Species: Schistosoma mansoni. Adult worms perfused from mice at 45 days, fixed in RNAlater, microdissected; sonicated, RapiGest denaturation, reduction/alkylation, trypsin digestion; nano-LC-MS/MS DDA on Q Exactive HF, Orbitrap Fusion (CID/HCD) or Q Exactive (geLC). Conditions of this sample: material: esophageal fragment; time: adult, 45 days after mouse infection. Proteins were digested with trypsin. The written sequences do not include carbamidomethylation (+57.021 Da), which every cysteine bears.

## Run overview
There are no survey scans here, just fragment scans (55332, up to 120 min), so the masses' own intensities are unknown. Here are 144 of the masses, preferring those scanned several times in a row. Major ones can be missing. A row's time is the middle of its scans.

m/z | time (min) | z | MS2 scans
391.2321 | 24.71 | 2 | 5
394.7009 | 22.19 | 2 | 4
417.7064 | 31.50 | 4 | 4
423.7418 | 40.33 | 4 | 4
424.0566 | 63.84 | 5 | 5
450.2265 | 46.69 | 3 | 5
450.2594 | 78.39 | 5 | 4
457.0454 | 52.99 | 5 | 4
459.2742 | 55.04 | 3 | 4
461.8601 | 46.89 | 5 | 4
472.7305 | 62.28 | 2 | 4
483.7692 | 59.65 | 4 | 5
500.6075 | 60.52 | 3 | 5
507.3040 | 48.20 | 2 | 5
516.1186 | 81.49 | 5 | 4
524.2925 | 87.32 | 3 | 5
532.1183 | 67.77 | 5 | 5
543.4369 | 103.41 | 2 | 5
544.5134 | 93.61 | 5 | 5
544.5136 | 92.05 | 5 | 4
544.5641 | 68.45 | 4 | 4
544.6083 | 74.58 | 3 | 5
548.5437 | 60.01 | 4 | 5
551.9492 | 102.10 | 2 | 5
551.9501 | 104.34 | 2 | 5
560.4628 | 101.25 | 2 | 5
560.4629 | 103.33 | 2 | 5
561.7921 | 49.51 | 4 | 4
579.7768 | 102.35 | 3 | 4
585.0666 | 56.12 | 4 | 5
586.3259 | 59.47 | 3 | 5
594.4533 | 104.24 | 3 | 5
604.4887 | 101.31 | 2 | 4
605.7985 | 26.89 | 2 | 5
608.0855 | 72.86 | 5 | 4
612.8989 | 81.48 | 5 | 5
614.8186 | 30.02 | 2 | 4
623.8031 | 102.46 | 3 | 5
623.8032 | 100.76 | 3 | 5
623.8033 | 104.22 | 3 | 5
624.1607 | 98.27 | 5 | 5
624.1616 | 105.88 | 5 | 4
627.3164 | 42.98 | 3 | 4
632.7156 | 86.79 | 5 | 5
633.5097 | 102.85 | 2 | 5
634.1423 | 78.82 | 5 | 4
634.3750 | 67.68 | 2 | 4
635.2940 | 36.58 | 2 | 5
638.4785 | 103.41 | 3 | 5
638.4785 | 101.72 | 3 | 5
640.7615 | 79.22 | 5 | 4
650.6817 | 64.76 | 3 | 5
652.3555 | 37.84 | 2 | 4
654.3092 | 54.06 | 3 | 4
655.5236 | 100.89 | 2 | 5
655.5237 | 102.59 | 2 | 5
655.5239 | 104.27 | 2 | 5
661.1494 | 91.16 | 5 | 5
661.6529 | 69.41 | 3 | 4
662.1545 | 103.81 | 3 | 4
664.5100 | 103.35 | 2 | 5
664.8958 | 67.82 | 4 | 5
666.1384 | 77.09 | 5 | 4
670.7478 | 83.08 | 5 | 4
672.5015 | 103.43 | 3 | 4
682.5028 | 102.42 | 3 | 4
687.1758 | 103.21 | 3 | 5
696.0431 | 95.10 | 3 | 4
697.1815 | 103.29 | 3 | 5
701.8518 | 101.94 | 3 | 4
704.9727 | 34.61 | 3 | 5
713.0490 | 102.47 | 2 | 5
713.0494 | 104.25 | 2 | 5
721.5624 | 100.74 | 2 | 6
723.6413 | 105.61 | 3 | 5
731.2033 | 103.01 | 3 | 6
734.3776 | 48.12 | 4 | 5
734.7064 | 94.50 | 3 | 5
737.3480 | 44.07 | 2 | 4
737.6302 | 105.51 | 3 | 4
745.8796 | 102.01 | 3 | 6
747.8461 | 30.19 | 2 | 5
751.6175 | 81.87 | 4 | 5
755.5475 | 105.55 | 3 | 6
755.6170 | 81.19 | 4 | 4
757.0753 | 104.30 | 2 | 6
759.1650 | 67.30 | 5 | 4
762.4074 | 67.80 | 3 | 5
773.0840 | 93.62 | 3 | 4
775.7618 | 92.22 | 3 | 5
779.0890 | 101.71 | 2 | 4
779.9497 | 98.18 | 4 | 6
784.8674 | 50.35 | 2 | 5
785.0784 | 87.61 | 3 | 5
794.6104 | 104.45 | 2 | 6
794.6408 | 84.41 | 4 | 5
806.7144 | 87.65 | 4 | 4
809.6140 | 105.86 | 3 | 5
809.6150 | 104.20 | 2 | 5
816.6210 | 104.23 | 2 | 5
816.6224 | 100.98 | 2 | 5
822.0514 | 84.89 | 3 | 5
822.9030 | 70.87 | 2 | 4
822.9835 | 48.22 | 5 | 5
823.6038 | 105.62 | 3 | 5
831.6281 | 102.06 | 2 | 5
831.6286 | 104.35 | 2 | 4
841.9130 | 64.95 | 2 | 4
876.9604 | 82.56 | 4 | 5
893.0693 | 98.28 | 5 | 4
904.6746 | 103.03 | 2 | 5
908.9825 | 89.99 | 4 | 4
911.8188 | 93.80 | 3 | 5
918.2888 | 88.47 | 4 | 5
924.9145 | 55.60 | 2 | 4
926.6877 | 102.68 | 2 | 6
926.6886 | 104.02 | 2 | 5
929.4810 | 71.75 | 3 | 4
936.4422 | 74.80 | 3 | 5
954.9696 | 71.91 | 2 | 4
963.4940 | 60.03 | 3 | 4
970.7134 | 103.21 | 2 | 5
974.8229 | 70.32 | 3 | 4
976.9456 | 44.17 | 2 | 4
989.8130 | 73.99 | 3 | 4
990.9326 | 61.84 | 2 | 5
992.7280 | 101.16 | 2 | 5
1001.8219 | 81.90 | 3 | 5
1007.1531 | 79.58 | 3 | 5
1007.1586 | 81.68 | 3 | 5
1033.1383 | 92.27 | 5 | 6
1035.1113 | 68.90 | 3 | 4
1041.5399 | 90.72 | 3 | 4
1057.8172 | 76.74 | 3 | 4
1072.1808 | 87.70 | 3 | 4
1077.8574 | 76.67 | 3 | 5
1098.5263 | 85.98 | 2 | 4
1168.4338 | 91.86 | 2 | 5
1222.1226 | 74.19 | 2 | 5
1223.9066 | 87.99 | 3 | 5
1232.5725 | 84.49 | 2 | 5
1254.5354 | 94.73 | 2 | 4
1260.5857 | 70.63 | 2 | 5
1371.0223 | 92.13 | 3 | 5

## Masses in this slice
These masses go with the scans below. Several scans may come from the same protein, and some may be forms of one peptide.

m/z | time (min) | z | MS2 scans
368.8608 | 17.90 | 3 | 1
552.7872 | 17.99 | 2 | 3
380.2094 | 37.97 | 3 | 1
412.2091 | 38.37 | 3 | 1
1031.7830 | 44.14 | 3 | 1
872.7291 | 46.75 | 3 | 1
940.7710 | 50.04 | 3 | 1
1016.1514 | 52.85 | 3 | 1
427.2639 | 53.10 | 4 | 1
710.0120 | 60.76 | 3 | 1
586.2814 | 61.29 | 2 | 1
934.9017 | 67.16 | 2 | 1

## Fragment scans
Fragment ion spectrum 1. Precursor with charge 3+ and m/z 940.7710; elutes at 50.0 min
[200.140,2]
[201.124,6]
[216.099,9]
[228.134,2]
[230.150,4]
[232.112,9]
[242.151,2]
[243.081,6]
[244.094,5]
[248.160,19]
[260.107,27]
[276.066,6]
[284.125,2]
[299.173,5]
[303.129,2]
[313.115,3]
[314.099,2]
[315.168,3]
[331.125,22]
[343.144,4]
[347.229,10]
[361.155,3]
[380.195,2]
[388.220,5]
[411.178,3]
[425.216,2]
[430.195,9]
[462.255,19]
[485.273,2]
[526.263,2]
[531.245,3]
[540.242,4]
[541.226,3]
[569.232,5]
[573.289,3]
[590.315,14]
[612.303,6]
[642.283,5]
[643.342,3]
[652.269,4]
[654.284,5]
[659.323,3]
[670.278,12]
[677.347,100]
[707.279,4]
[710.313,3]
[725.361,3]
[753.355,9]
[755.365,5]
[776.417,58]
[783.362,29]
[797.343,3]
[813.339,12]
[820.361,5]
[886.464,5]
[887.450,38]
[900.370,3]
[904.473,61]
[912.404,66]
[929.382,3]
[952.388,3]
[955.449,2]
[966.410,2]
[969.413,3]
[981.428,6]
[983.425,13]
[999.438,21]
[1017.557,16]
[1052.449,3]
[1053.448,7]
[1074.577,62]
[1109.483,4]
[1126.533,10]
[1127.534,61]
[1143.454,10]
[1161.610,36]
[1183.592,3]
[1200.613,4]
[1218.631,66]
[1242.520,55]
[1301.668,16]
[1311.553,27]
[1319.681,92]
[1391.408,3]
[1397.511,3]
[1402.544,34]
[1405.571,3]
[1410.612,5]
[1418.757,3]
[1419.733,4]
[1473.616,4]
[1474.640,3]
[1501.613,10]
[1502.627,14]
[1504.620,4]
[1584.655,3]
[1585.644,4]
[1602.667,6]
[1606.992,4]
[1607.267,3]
Candidate: VCWSHLESQDCVTGSGIQVSQDVTK
Match probability: 99%
From: Putative chaperone binding protein (A0A3Q0KC80)
Ions assigned: int QV-CO 200.140, int VT 201.124, int SQ 216.099, int QV 228.134, y2-H2O 230.150, a2 232.112, int IQ 242.151, int QD 244.094, y2 248.160, b2 260.107, int DC 276.066, int GIQ 299.173, int TGSG 303.129, int SQD-H2O 313.115, int QVS 315.168, int SQD 331.125, int CVT-H2O 343.144, y3 347.229, int CVT 361.155, y7-NH3(2+) 380.195, int WSH 411.178, int VSQD 430.195, y4 462.255, y5-NH3 573.289, y5 590.315, a5 642.283, b5-H2O 652.269, b5 670.278, y6 677.347, a6 755.365, y7 776.417, b6 783.362, y8-H2O 886.464, y8-NH3 887.450, y8 904.473, b7 912.404, b8-H2O 981.428, b8 999.438, y9 1017.557, y10 1074.577, b9-H2O 1109.483, y11 1161.610, y12-H2O 1200.613, y12 1218.631, b10 1242.520, y13-H2O 1301.668, y13 1319.681, b11 1402.544, y14 1418.757, a12 1473.616, b12 1501.613, b12+i 1502.627, b13-H2O 1584.655, b13-NH3 1585.644, b13 1602.667

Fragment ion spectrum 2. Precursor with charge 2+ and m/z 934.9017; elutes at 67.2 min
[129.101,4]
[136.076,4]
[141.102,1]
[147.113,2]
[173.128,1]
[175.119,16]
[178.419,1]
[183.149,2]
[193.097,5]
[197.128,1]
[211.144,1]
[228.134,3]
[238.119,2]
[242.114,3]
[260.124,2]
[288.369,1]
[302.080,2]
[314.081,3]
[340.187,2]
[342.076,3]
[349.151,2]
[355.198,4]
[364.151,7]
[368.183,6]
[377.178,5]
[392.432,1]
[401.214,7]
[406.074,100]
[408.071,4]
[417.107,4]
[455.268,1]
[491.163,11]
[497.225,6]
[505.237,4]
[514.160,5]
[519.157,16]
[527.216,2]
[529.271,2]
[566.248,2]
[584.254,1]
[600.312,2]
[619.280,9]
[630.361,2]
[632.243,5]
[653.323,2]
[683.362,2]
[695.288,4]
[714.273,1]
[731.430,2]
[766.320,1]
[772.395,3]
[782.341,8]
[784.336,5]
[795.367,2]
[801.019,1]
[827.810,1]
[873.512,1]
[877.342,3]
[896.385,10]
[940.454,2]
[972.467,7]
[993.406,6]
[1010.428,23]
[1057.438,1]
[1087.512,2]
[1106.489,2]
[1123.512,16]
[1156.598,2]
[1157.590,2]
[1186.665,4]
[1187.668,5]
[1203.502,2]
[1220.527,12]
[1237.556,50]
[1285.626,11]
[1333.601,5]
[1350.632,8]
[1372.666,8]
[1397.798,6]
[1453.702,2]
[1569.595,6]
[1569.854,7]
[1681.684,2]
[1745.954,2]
Candidate: unassigned

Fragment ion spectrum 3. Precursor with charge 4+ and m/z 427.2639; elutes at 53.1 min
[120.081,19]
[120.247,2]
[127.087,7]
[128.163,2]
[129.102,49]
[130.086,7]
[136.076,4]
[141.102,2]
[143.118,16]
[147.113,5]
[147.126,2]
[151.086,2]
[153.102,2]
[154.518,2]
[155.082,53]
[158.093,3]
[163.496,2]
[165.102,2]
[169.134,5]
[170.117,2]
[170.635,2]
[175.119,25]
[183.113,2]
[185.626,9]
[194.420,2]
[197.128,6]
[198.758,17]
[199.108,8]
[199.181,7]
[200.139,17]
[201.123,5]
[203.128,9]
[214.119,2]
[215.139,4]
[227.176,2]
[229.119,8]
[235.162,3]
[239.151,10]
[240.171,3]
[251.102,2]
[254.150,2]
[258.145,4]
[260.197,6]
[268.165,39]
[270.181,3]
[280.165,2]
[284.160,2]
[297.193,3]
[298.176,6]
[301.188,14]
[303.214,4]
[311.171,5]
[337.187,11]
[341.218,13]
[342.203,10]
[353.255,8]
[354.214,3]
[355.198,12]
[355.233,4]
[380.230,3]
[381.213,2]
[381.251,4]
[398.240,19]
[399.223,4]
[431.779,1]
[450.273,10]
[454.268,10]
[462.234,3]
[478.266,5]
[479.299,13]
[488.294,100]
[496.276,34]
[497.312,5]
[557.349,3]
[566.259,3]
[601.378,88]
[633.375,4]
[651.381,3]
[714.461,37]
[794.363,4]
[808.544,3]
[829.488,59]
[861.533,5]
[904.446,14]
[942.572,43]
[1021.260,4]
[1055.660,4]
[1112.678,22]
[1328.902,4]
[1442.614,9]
Candidate: AKTPVPGLLDIIGQKR
Match probability: 99%
From: Golgi resident protein GCP60 (G4M014)
Ions assigned: int PG-CO 127.087, int PG 155.082, y1-NH3 158.093, int PV-CO 169.134, y1 175.119, b2-NH3 183.113, int PV 197.128, int TP 199.108, int LL-CO 199.181, b2 200.139, int LD-CO 201.123, int LL 227.176, int LD 229.119, int VPG 254.150, int PGL 268.165, int TPV-H2O 280.165, b3-NH3 284.160, int TPV 298.176, b3 301.188, y2 303.214, int LLD 342.203, b4-H2O 380.230, b4-NH3 381.213, int PGLL 381.251, b4 398.240, int GLLD 399.223, b5-H2O 479.299, y4 488.294, int PGLLD 496.276, b5 497.312, y5 601.378, b7-H2O 633.375, b7 651.381, y6 714.461, y7 829.488, y8 942.572, y9 1055.660, y10 1112.678

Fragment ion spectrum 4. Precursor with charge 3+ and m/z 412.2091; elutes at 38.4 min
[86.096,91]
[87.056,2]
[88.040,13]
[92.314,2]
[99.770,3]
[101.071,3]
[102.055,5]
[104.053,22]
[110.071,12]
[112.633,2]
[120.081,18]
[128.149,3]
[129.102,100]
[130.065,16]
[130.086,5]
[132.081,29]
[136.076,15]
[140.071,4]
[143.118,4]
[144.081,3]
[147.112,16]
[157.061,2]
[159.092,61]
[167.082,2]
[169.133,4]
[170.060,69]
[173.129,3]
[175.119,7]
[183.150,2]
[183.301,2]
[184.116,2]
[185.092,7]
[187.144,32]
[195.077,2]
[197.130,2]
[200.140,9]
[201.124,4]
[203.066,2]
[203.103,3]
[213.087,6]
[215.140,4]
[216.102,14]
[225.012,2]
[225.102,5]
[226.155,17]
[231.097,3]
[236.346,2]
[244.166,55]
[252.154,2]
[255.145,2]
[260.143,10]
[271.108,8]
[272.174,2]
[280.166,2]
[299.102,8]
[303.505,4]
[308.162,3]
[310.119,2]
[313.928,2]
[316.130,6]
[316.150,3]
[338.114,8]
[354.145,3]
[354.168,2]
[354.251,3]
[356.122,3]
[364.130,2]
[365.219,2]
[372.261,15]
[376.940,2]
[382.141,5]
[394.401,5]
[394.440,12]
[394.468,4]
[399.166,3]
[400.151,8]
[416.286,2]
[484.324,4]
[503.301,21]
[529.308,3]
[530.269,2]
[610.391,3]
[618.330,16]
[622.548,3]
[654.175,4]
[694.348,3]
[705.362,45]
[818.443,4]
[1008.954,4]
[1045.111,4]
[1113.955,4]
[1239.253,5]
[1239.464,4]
Candidate: WETLSDMKPK
Match probability: 99%
From: Golgi resident protein GCP60 (G4M014)
Ions assigned: Imm-L/I 86.096, Imm-D 88.040, Imm-E 102.055, Imm-M 104.053, y1-H2O 129.102, y1-NH3 130.086, y1 147.112, Imm-W 159.092, y2-H2O 226.155, y2 244.166, y4(2+) 252.154, b2 316.130, int LSD 316.150, y3-H2O 354.251, y3 372.261, b3-H2O 399.166, y4 503.301, y5 618.330, y6 705.362, y7 818.443

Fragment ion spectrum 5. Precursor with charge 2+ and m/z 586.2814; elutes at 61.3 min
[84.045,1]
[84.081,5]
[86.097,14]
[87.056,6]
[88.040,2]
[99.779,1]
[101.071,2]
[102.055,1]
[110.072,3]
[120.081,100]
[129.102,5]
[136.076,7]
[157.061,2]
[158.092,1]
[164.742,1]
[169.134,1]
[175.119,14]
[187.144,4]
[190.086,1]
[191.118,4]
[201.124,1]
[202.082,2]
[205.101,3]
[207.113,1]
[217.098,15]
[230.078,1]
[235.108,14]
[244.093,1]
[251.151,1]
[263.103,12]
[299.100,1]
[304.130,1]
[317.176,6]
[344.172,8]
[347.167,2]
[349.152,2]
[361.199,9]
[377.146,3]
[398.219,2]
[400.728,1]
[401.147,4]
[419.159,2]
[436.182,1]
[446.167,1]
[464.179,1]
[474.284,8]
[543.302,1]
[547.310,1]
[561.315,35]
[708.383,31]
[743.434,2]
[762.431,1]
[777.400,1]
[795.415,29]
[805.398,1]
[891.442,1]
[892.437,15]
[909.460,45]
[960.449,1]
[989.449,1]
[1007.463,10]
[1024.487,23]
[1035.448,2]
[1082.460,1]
Candidate: FDNSFSLWR
Match probability: 99%
From: Golgi resident protein GCP60 (G4M014)
Ions assigned: Imm-L/I 86.097, Imm-N 87.056, Imm-D 88.040, Imm-F 120.081, y1-NH3 158.092, y1 175.119, int SL 201.124, int NS 202.082, int DN 230.078, a2 235.108, b2 263.103, y2-NH3 344.172, a3 349.152, y2 361.199, b3 377.146, a4 436.182, b4-H2O 446.167, b4 464.179, y3 474.284, y4-H2O 543.302, y4 561.315, y5 708.383, y6-H2O 777.400, y6 795.415, y7-H2O 891.442, y7-NH3 892.437, y7 909.460, y8-NH3 1007.463, y8 1024.487

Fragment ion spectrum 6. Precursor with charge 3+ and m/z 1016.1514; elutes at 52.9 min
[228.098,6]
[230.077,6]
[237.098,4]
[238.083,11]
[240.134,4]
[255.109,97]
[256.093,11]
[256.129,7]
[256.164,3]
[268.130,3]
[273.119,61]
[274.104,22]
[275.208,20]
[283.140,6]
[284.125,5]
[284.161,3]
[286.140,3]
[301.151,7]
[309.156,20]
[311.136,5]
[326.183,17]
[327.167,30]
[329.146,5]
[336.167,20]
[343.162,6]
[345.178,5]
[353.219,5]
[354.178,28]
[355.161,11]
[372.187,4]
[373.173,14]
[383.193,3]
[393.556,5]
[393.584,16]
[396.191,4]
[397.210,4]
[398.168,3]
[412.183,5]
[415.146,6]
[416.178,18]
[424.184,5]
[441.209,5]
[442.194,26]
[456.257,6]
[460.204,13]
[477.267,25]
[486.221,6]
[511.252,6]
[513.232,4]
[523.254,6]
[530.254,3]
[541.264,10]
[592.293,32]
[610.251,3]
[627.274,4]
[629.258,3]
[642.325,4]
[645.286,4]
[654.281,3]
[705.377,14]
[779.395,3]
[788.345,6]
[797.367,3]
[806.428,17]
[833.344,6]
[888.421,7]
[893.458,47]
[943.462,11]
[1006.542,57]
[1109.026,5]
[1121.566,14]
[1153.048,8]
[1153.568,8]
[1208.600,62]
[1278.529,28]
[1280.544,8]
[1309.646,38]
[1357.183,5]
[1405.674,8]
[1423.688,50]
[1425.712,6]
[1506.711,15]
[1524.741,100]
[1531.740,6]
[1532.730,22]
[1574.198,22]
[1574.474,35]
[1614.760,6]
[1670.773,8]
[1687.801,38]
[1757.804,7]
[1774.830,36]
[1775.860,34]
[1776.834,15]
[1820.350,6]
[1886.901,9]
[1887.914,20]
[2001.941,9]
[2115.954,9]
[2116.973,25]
Candidate: ANSVSADVSVNDLSYTNTSDLSTLDSDKK
Match probability: 99%
From: Golgi resident protein GCP60 (G4M014)
Ions assigned: int ND 230.077, b3-H2O 255.109, b3-NH3 256.093, b3 273.119, int SAD 274.104, y2 275.208, int NSV-H2O 283.140, int ADV 286.140, int NSV 301.151, int VND 329.146, int NDL 343.162, int SVSA 345.178, b4-H2O 354.178, b4-NH3 355.161, b4 372.187, int VSAD 373.173, int SVND 416.178, b5-H2O 441.209, b5-NH3 442.194, y4 477.267, b6-NH3 513.232, b6 530.254, y5 592.293, b7-H2O 627.274, b7 645.286, y6 705.377, y7 806.428, y8 893.458, y9 1006.542, y10 1121.566, y11 1208.600, y12 1309.646, y13-H2O 1405.674, y13 1423.688, y14 1524.741, y15-NH3 1670.773, y15 1687.801, y16-NH3 1757.804, y16 1774.830, y17 1887.914, y19 2116.973

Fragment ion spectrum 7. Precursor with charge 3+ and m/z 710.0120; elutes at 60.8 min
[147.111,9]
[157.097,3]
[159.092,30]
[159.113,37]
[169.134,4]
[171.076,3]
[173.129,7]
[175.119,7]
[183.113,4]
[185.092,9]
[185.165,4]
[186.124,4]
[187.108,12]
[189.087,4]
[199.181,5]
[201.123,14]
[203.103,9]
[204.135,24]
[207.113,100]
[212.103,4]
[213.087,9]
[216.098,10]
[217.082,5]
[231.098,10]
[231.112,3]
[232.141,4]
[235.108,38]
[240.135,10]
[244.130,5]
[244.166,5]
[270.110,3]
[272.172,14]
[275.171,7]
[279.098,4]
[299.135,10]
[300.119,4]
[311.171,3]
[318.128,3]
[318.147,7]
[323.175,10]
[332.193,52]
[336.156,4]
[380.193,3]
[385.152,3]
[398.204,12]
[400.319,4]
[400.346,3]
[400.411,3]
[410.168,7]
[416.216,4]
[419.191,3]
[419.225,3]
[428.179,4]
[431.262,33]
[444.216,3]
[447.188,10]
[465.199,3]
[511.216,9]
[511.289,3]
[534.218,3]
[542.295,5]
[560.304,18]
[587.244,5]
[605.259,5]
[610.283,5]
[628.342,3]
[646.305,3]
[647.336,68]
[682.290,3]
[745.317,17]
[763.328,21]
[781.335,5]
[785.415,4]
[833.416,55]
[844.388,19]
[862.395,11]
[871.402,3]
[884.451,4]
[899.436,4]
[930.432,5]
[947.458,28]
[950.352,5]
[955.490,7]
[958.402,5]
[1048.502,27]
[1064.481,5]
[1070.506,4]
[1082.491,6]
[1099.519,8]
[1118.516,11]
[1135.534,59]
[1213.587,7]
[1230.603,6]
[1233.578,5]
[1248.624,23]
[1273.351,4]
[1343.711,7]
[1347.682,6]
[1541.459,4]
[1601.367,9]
Candidate: SFTESAGTVLSTNWSEVGAGK
Match probability: 99%
From: Putative chaperone binding protein (A0A3Q0KC80)
Ions assigned: y1 147.111, int VG 157.097, Imm-W 159.092, int ST-H2O 171.076, int TV-CO 173.129, int TV-H2O 183.113, y2-H2O 186.124, y2-NH3 187.108, int ST 189.087, int TV 201.123, int TE-CO 203.103, y2 204.135, a2 207.113, int TE-H2O 213.087, int TN 216.098, int ES 217.082, int TE 231.098, b2 235.108, y3 275.171, int TES-H2O 300.119, int TES 318.128, b3-H2O 318.147, y4 332.193, b3 336.156, int LSTN 416.216, y5 431.262, b4-H2O 447.188, b4 465.199, b5-H2O 534.218, y6-H2O 542.295, y6 560.304, b6-H2O 605.259, y7 647.336, b8-H2O 763.328, b8 781.335, y8 833.416, b9-H2O 862.395, y9-NH3 930.432, y9 947.458, y10 1048.502, y11-NH3 1118.516, y11 1135.534, y12-H2O 1230.603, y12 1248.624, y13 1347.682

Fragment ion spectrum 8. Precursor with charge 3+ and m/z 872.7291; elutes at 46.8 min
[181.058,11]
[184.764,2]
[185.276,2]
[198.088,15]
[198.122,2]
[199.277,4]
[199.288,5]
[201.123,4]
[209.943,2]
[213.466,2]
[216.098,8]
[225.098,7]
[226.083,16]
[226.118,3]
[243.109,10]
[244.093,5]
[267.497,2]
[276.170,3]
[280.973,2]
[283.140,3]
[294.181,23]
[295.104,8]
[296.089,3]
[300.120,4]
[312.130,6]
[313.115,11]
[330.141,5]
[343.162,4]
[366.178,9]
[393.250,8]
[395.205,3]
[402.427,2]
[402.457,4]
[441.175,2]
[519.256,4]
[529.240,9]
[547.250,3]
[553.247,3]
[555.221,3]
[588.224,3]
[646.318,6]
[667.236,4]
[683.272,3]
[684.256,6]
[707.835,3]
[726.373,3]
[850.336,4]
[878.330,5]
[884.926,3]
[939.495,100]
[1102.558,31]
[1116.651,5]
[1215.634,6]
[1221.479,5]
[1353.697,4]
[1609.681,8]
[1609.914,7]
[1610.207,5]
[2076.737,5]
Candidate: QNSQNEVCCGSHLYPGAGTYVFK
Match probability: 90%
From: Golgi resident protein GCP60 (G4M014)
Ions assigned: int SQ-H2O 198.088, int SQ 216.098, b2-H2O 225.098, b2-NH3 226.083, int PGA 226.118, b2 243.109, int NE 244.093, y2-H2O 276.170, int PGAG 283.140, y2 294.181, b3-H2O 312.130, b3-NH3 313.115, b3 330.141, int NEV 343.162, y3 393.250, int GSHL 395.205, b4-NH3 441.175, int PGAGTY 547.250, b5-NH3 555.221, b6-H2O 683.272, b6-NH3 684.256, y9 939.495, y10 1102.558, y11 1215.634

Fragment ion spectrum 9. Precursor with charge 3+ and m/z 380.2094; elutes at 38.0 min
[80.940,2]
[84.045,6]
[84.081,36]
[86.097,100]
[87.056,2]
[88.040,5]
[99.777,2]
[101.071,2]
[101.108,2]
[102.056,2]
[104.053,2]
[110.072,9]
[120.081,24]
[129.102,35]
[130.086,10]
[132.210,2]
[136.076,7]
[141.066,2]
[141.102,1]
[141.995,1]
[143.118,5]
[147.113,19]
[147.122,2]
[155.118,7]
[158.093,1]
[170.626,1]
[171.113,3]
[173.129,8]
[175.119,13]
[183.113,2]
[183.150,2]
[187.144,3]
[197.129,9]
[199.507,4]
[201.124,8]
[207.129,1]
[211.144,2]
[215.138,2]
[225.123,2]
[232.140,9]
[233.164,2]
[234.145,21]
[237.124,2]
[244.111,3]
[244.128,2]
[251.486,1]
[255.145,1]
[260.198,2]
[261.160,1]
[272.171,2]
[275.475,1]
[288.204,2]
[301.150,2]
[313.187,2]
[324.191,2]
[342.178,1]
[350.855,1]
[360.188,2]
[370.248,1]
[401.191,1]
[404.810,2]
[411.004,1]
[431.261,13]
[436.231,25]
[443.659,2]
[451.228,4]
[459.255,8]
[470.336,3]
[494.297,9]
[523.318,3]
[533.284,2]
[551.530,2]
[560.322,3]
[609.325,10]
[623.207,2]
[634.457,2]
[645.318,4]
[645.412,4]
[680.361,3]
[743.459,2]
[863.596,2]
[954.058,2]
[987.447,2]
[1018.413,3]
Candidate: SKGSVADLFSK
Match probability: 99%
From: Golgi resident protein GCP60 (G4M014)
Ions assigned: Imm-K-NH3 84.081, Imm-L/I 86.097, Imm-D 88.040, Imm-K 101.108, Imm-F 120.081, y1-H2O 129.102, y1-NH3 130.086, int VA-CO 143.118, y1 147.113, int VA 171.113, int LF-CO 233.164, y2 234.145, int GSV 244.128, b3-H2O 255.145, int LF 261.160, b4-H2O 342.178, b4 360.188, a5 431.261, b5 459.255, y4 494.297, y5 609.325, b7 645.318, y6 680.361

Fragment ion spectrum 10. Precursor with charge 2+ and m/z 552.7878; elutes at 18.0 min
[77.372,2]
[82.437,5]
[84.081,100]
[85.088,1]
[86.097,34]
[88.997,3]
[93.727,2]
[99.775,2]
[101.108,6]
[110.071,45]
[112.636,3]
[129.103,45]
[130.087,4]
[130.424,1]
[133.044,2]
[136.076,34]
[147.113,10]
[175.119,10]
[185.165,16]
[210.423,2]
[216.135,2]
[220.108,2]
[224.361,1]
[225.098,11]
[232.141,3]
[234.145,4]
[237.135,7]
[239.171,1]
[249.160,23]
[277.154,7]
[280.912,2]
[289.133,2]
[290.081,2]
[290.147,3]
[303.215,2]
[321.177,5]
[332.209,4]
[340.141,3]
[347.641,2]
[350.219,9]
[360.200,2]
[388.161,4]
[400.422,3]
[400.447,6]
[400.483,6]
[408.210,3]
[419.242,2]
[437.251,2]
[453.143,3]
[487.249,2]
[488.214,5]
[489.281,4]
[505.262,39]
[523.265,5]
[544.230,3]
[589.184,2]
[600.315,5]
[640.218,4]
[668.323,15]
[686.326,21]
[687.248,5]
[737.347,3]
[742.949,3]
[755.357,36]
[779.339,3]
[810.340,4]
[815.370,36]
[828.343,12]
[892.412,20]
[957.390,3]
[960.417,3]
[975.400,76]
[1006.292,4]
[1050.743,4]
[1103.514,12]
Candidate: IVHSYPSSSK
Match probability: 99%
From: Putative chaperone binding protein (A0A3Q0KC80)
Ions assigned: Imm-K-NH3 84.081, Imm-L/I 86.097, Imm-K 101.108, Imm-H 110.071, y1-H2O 129.103, y1-NH3 130.087, Imm-Y 136.076, y1 147.113, a2 185.165, y2-H2O 216.135, y2 234.145, y3 321.177, b3-H2O 332.209, b3 350.219, int HSY 388.161, y4 408.210, b4-H2O 419.242, b4 437.251, y5-H2O 487.249, y5 505.262, b5 600.315, y6 668.323, y7-H2O 737.347, y7 755.357, y8 892.412
Likely interfering peptide: KCEYYQGR [z=2] - y1 175.119, y2 232.141, b2 289.133, y3 360.200, y4 523.265, y5 686.326, y6 815.370, y7 975.400

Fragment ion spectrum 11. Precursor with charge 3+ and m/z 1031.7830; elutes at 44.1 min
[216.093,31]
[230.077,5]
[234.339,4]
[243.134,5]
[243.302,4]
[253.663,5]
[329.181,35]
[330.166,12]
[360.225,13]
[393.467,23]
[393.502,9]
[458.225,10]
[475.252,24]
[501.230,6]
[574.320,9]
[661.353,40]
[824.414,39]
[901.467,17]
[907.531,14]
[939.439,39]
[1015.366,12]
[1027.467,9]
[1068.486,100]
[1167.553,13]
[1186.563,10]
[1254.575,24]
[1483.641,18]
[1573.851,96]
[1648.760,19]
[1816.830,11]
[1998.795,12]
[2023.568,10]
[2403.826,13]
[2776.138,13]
Candidate: SQIESPSQTTDM(+15.99)STTNDSVEDYSVDNVK
Match probability: 90%
From: Golgi resident protein GCP60 (G4M014)
Ions assigned: int ND 230.077, int IE 243.134, b3 329.181, int IES 330.166, y3 360.225, b4 458.225, y4 475.252, y5 574.320, y6 661.353, y7 824.414, y8 939.439, y9 1068.486, y10 1167.553, y11 1254.575, y13 1483.641

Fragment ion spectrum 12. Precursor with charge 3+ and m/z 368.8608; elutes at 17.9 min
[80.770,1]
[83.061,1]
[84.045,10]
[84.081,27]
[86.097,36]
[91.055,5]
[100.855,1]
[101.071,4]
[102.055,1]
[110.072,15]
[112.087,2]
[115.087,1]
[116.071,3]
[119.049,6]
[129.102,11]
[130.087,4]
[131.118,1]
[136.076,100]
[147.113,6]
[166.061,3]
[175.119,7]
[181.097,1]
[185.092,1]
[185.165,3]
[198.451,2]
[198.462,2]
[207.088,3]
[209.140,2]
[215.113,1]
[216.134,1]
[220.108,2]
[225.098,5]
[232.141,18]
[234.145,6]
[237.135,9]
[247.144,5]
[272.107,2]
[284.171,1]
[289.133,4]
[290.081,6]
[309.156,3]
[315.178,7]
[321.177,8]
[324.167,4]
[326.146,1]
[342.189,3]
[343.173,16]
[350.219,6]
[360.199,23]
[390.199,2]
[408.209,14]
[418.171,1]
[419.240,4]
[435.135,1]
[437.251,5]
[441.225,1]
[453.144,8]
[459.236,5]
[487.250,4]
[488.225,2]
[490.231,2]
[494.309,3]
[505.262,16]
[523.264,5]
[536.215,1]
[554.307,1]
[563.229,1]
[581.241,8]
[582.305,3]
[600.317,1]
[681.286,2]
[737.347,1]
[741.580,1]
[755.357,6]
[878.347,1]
The same neutral mass as scan 10, at another charge and at about the same time. The peaks in common include that scan's b4, b5, y1, y2, y3, y4, y5 and y7.
Candidate: IVHSYPSSSK
Match probability: 99%
From: Putative chaperone binding protein (A0A3Q0KC80)
Ions assigned: Imm-K-NH3 84.081, Imm-L/I 86.097, Imm-H 110.072, y1-H2O 129.102, y1-NH3 130.087, Imm-Y 136.076, y1 147.113, int PS 185.092, a2 185.165, int HS-H2O 207.088, int VH-CO 209.140, y2-H2O 216.134, int HS 225.098, y2 234.145, int VH 237.135, y3 321.177, int VHS 324.167, b3 350.219, y4-H2O 390.199, y4 408.209, b4-H2O 419.240, b4 437.251, y5-H2O 487.250, y5 505.262, b5-H2O 582.305, b5 600.317, y7-H2O 737.347, y7 755.357

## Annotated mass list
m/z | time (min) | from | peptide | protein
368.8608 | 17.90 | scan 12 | IVHSYPSSSK | Putative chaperone binding protein (A0A3Q0KC80)
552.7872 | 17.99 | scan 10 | IVHSYPSSSK | Putative chaperone binding protein (A0A3Q0KC80)
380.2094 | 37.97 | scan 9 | SKGSVADLFSK | Golgi resident protein GCP60 (G4M014)
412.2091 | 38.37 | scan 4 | WETLSDMKPK | Golgi resident protein GCP60 (G4M014)
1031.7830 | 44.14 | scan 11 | SQIESPSQTTDM(+15.99)STTNDSVEDYSVDNVK | Golgi resident protein GCP60 (G4M014)
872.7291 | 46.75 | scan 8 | QNSQNEVCCGSHLYPGAGTYVFK | Golgi resident protein GCP60 (G4M014)
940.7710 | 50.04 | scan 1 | VCWSHLESQDCVTGSGIQVSQDVTK | Putative chaperone binding protein (A0A3Q0KC80)
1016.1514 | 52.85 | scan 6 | ANSVSADVSVNDLSYTNTSDLSTLDSDKK | Golgi resident protein GCP60 (G4M014)
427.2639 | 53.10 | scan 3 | AKTPVPGLLDIIGQKR | Golgi resident protein GCP60 (G4M014)
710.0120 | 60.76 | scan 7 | SFTESAGTVLSTNWSEVGAGK | Putative chaperone binding protein (A0A3Q0KC80)
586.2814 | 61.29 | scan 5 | FDNSFSLWR | Golgi resident protein GCP60 (G4M014)
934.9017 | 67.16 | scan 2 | unknown | -

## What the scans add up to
- Scans 1, 7, 10 and 12: 3 peptides of Putative chaperone binding protein (A0A3Q0KC80). These scans cover residues 86-120 and 164-184 of its 200 residues.
- Scans 3, 4, 5, 6, 8, 9 and 11: 7 peptides of Golgi resident protein GCP60 (G4M014). These scans cover residues 69-84, 88-97, 124-134, 220-247, 295-323 and 452-483 of its 495 residues.